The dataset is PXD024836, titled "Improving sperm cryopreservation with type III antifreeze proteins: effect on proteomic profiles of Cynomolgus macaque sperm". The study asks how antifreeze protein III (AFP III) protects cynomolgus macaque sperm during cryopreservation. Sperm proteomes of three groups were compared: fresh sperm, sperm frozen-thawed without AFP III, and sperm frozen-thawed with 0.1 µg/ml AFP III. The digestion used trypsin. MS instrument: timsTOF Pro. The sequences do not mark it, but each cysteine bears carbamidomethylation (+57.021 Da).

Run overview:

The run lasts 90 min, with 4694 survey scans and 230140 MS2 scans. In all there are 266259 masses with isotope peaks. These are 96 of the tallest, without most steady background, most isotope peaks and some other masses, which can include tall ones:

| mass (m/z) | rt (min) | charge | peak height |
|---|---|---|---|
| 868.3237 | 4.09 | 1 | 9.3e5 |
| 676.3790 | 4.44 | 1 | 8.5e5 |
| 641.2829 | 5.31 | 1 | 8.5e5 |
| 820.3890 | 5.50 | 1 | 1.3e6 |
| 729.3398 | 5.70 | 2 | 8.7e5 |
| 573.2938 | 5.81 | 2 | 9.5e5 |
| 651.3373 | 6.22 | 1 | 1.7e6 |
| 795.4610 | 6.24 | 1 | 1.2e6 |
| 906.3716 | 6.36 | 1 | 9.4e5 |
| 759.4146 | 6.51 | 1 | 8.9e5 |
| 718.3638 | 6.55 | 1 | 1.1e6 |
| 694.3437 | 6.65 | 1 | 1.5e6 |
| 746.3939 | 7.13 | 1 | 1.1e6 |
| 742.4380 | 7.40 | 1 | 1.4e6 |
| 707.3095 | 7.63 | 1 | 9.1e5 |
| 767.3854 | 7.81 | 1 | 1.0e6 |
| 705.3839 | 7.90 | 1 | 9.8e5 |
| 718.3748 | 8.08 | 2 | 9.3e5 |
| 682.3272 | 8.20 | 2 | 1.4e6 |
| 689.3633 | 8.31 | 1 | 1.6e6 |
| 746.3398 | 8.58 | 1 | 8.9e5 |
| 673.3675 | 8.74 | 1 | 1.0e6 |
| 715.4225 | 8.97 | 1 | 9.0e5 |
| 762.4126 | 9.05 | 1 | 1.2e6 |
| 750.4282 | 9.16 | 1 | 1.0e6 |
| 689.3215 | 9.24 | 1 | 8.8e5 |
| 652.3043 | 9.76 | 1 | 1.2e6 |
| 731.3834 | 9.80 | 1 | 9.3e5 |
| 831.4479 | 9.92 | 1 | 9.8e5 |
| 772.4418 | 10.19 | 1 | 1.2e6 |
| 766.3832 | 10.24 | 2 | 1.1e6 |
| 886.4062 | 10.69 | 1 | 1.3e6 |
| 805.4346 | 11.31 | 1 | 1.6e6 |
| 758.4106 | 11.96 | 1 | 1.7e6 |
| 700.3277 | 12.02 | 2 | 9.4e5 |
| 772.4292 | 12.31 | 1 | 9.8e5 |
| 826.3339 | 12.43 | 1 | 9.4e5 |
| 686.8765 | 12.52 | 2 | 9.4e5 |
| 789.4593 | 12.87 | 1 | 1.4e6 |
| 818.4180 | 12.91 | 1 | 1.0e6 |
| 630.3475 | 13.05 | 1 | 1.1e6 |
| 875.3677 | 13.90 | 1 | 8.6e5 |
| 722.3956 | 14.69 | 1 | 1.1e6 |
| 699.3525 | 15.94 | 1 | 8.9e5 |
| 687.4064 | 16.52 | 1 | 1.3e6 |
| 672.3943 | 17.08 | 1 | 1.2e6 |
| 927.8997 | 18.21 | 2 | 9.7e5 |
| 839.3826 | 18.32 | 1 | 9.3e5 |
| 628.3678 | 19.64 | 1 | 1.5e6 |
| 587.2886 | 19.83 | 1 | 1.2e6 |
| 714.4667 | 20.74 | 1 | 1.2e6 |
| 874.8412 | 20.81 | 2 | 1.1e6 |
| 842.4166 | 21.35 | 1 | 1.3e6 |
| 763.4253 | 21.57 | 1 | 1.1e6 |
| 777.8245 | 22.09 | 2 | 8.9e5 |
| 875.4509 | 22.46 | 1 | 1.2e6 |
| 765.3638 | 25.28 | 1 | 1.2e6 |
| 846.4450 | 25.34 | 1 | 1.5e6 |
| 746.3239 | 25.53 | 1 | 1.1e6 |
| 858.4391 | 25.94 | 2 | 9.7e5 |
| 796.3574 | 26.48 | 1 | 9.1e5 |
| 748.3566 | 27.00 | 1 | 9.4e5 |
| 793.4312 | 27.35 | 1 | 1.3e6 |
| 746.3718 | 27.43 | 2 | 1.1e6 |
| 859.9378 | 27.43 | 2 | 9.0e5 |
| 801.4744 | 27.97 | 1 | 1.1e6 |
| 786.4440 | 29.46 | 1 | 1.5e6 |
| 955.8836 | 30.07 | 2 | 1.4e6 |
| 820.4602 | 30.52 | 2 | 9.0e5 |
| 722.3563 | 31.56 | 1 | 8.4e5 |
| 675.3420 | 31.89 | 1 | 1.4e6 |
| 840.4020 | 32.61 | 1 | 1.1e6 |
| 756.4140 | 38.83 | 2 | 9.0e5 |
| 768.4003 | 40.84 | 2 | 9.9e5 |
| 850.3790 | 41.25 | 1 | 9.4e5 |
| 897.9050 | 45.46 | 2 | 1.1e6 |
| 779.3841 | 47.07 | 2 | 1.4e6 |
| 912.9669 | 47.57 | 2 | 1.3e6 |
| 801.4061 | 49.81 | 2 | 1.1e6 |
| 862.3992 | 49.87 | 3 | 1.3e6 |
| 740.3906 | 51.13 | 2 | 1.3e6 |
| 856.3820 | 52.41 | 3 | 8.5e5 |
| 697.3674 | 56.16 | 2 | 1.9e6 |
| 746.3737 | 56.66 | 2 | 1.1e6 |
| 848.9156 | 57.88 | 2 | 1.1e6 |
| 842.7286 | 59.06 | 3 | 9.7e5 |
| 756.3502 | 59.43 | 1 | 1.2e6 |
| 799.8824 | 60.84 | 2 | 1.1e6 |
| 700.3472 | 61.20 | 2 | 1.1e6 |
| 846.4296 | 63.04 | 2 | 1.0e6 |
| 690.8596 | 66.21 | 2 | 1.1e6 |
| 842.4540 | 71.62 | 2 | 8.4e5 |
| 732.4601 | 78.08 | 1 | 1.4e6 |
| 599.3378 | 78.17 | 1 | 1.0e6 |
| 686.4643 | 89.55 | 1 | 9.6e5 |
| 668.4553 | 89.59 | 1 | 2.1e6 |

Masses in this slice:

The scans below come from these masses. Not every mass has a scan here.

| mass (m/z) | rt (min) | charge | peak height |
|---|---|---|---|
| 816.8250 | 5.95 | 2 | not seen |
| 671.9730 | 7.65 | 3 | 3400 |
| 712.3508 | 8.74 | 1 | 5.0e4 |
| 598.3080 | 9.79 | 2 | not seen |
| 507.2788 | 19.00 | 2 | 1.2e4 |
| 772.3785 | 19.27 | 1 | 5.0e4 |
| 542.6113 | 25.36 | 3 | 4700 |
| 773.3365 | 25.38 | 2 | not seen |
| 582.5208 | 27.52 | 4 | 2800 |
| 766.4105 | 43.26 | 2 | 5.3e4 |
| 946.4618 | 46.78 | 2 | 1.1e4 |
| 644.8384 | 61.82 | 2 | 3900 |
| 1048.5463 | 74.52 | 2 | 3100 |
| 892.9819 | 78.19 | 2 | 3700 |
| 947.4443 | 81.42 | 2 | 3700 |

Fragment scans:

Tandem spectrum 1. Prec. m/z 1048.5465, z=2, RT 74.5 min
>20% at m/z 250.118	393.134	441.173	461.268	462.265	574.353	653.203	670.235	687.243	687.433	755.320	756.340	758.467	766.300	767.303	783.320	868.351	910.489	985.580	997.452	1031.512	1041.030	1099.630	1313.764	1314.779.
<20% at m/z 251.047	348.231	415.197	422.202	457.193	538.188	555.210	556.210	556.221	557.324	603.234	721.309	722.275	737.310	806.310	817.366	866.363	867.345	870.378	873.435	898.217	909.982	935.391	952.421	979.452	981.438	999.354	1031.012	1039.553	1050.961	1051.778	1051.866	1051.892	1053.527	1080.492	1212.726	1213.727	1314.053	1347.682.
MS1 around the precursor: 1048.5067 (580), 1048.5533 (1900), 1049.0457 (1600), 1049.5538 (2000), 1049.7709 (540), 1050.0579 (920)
Best hit: NYYNDITLNNLALINSLK
Match confidence: near certain, 99%
Other contenders: nothing close
Annotation: a2 250.118; internal YND 393.134; b3 441.173; y4 461.268; b4-NH3 538.188; b4 555.210; y5-NH3 557.324; y5 574.353; b5-NH3 653.203; b5 670.235; y6 687.433; y7 758.467; b6-NH3 766.300; b6 783.320; b7-H2O 866.363; b7-NH3 867.345; y16^2 909.982; b8-H2O 979.452; y9 985.580; b8 997.452; parent-H2O^2 1039.553; y10 1099.630; y11 1212.726; y11 iso1 1213.727; y12 1313.764

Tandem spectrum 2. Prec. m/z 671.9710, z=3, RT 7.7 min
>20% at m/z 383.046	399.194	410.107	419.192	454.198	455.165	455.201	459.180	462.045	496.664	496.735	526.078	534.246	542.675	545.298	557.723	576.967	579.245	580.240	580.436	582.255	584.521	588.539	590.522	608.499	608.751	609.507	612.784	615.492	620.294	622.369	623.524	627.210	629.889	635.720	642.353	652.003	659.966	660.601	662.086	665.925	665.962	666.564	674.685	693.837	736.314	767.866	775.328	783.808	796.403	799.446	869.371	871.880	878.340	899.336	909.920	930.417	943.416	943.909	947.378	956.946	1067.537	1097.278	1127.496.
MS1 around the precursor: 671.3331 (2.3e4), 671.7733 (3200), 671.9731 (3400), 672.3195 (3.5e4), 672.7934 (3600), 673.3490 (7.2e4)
Best hit: KGSSGKPGVGPDGDFSSPGSGH
Match confidence: very likely, 90%
Other contenders: nothing close
Annotation: b5-H2O 399.194; internal FSSP 419.192; y5 454.198; b6 545.298; y12^2 580.240; y13^2 608.751; b14^2 620.294; b7 642.353; parent-H2O^3 665.962; b15^2 693.837; y8 775.328; y21^2 943.416; y10 947.378; b12 1067.537

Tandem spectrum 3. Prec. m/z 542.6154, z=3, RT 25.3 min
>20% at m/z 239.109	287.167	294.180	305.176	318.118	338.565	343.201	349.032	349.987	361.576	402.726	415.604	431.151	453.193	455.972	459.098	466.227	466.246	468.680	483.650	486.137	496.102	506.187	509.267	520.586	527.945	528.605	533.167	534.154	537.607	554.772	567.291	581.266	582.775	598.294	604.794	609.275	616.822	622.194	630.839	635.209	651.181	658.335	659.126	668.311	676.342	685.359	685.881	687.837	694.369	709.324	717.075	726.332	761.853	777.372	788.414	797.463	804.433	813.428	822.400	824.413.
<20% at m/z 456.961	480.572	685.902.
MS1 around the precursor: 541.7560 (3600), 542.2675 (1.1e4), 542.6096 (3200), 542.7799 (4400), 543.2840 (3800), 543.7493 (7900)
Best hit: THQVDQLKEEISAK
Match confidence: near certain, 99%
Other contenders: nothing close
Annotation: b2 239.109; y3-H2O 287.167; y3 305.176; y7^2 402.726; b4 466.246; b5 581.266; b10^2 604.794; y6-H2O 658.335; y6 676.342; y12-H2O^2 685.359; y12^2 694.369; b6 709.324; y7 804.433; b7 822.400

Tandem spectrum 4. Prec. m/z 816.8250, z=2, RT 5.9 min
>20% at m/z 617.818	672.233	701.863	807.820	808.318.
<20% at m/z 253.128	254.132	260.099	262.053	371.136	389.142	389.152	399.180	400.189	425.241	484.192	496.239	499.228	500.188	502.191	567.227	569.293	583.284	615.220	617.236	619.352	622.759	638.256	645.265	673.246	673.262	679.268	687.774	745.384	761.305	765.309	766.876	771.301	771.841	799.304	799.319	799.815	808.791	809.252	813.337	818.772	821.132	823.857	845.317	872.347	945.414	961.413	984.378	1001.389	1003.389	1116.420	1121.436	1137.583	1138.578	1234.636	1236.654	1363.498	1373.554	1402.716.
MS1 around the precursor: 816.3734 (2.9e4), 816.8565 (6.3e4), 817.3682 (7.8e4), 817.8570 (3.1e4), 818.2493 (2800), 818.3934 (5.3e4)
Best hit: QMEKDETVGDCSPH
Match confidence: near certain, 99%
Other contenders: nothing close
Annotation: y2 253.128; b2 260.099; b3-H2O 371.136; b3 389.152; b4-H2O 499.228; y4 500.188; y5 615.220; y11^2 622.759; b11-H2O^2 638.256; y6 672.233; b6 761.305; y7 771.301; parent-H2O^2 807.820; parent-NH3^2 808.318; b7-NH3 845.317; y8 872.347; b8 961.413; y9 1001.389; y10 1116.420; b12-NH3 1363.498; y12 1373.554

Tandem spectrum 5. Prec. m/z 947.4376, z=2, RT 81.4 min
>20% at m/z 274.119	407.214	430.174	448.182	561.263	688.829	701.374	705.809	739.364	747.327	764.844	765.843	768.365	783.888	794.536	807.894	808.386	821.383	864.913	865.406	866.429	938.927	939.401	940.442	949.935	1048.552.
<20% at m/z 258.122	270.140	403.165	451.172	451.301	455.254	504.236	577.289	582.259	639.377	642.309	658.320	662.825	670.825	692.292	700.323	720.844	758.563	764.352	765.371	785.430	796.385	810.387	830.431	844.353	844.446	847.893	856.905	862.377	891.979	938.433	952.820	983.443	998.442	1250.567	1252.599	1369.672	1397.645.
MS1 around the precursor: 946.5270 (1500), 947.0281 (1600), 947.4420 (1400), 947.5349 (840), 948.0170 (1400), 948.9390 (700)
Best hit: LCSSPVSMVHLADMLSF
Match confidence: near certain, 99%
Other contenders: nothing close
Annotation: b2 274.119; b4-H2O 430.174; b4 448.182; b14^2 764.844; y7 796.385; b15^2 821.383; b8-H2O 844.353; b8 862.377; b16^2 864.913; parent-H2O^2 938.433; parent-NH3^2 938.927; y11 1250.567; b13 1397.645

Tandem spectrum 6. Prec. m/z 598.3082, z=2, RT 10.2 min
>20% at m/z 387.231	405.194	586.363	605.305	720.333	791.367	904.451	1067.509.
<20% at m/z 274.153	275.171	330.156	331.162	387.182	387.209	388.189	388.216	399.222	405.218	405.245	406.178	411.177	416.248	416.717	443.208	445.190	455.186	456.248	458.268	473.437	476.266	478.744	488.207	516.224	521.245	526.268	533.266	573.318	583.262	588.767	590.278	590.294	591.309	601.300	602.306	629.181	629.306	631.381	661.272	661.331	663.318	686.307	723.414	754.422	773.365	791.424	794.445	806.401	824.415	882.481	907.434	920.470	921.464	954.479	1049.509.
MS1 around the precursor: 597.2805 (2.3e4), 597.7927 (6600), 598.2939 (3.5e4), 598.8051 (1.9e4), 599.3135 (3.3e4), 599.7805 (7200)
Best hit: KYIADSLEEK
Match confidence: near certain, 99%
Other contenders: nothing close
Annotation: b2-H2O 274.153; b6-NH3^2 331.162; y3-H2O 387.182; b7-H2O^2 387.209; b3-H2O 387.231; b3-NH3 388.216; y3 405.194; b3 405.245; internal DSLE 445.190; b4-H2O 458.268; b5 591.309; y5 605.305; y6 720.333; y7-H2O 773.365; y7 791.367; b7 791.424; y8 904.451; b8 920.470; b9 1049.509; y9 1067.509

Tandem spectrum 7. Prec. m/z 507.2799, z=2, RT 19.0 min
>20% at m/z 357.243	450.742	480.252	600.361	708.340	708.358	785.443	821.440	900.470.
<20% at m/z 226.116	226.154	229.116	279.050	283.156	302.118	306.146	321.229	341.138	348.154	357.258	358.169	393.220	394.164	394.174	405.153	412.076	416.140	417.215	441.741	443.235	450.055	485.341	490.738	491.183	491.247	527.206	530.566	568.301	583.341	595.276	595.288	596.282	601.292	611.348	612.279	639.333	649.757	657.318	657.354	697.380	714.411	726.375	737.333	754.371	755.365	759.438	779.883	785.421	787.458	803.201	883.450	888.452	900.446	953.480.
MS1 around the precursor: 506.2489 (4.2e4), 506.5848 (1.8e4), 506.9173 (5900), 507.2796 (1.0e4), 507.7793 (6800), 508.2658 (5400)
Best hit: LDANDKPLK
Match confidence: near certain, 99%
Other contenders: nothing close
Annotation: b2 229.116; y3 357.243; internal NDK 358.169; y7^2 393.220; internal DAND 416.140; y8-H2O^2 441.741; y8^2 450.742; y4 485.341; y5-NH3 583.341; y5 600.361; b6 657.318; y6-NH3 697.380; y6 714.411; a7 726.375; b7-NH3 737.333; b7 754.371; y7 785.443; y8-NH3 883.450; y8 900.470

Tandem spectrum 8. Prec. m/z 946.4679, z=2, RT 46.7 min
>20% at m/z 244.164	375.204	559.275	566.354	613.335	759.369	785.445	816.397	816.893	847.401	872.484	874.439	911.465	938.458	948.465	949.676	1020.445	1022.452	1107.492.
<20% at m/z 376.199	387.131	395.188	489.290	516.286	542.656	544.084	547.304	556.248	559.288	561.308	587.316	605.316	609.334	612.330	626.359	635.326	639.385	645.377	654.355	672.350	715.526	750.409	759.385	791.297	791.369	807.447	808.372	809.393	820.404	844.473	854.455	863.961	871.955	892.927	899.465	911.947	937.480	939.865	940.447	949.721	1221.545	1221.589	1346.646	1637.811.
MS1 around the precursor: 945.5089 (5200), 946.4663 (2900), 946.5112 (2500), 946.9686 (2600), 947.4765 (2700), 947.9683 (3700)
Best hit: FLNPSLLSPECSPTTTK
Match confidence: likely, 75%
Other contenders: nothing close
Annotation: b3 375.204; internal PEC 387.131; y5 547.304; b5 559.288; b6-H2O 654.355; y14^2 759.385; b7 785.445; y15^2 816.397; y15^2 iso1 816.893; b8 872.484; parent-H2O^2 937.480; y10 1107.492

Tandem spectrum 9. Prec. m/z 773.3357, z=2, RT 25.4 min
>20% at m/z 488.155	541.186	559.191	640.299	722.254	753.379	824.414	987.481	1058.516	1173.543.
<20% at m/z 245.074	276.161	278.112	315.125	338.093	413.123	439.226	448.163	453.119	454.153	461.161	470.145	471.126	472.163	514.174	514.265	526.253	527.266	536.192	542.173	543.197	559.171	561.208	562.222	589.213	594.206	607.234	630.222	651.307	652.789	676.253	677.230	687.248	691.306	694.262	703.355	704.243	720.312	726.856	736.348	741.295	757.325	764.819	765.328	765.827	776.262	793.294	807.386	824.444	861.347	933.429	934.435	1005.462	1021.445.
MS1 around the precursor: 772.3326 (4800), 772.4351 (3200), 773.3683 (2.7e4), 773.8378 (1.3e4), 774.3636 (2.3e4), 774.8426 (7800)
Best hit: DEQDAYAINSYTR
Match confidence: near certain, 99%
Other contenders: nothing close
Annotation: b2 245.074; y2 276.161; internal QDA 315.125; y3 439.226; b4-H2O 470.145; b4-NH3 471.126; b4 488.155; y4 526.253; b5-H2O 541.186; b5-NH3 542.173; b5 559.191; y5 640.299; y11^2 651.307; a6 694.262; b6-H2O 704.243; b6 722.254; y6-NH3 736.348; y6 753.379; parent-NH3^2 764.819; b7-NH3 776.262; b7 793.294; y7-NH3 807.386; y7 824.414; y8 987.481; y9 1058.516; y10 1173.543

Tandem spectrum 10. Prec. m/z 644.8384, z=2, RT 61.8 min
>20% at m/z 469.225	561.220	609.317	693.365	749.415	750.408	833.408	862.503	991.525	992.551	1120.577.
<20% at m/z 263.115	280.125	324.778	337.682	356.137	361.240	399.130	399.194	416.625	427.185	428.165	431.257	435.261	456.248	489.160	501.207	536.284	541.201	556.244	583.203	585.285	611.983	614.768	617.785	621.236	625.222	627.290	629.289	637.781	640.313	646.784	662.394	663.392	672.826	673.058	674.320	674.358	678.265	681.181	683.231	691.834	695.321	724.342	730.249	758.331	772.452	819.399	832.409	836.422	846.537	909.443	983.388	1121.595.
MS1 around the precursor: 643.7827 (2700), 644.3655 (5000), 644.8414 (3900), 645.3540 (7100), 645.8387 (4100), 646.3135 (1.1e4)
Best hit: APEEISAMVLTK
Match confidence: near certain, 99%
Other contenders: nothing close
Annotation: b3-H2O 280.125; y3 361.240; internal PEEI 469.225; y11^2 609.317; b6 627.290; y7 749.415; y8 862.503; y9 991.525; y10 1120.577

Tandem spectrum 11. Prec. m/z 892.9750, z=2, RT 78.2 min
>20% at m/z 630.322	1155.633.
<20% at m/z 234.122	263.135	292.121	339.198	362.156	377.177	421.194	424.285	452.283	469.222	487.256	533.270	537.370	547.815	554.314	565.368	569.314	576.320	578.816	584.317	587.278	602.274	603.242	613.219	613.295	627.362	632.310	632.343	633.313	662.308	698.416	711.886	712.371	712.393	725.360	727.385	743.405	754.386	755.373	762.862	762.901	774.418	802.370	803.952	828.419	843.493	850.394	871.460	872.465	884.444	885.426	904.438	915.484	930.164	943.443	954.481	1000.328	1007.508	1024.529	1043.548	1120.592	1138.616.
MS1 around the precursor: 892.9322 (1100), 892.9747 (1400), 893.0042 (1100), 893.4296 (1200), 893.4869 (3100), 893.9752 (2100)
Best hit: TLSLSGNQLGALPLQLC
Match confidence: likely, 80%
Other contenders: nothing close
Annotation: internal PLQ 339.198; internal LPLQ 452.283; y4 533.270; y5-NH3 613.295; y5 630.322; y6 743.405; y8 871.460; b10-NH3 954.481; b11-H2O 1024.529; b12 1155.633

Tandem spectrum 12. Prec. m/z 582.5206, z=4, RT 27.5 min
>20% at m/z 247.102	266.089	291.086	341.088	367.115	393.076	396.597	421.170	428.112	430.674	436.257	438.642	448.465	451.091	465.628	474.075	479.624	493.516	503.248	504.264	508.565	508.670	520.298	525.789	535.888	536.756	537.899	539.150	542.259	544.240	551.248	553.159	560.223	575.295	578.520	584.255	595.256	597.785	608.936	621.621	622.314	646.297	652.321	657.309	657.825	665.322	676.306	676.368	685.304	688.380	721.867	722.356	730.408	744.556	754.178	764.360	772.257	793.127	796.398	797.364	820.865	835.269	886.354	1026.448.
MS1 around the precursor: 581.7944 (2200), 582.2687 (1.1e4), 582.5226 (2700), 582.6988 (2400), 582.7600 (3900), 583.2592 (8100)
Best hit: (pyro)-ECCDKPLLEKSHCIAEVEK
Match confidence: long shot, 25%
Other contenders: nothing close
Annotation: y4 504.264; y9^2 536.756; y5 575.295; y11^2 665.322; y6 688.380; y12^2 721.867; b6 772.257; b17^2 1026.448

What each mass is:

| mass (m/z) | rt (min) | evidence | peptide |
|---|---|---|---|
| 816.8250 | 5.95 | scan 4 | QMEKDETVGDCSPH |
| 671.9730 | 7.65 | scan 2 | KGSSGKPGVGPDGDFSSPGSGH |
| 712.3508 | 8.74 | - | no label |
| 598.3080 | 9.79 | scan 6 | KYIADSLEEK |
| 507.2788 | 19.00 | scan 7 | LDANDKPLK |
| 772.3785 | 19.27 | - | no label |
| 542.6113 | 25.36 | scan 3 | THQVDQLKEEISAK |
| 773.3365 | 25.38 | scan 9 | DEQDAYAINSYTR |
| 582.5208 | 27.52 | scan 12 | (pyro)-ECCDKPLLEKSHCIAEVEK (only a guess) |
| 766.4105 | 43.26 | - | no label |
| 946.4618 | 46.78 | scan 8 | FLNPSLLSPECSPTTTK (uncertain) |
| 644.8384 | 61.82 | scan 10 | APEEISAMVLTK |
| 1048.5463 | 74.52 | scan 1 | NYYNDITLNNLALINSLK |
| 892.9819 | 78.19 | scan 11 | TLSLSGNQLGALPLQLC (uncertain) |
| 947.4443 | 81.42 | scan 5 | LCSSPVSMVHLADMLSF |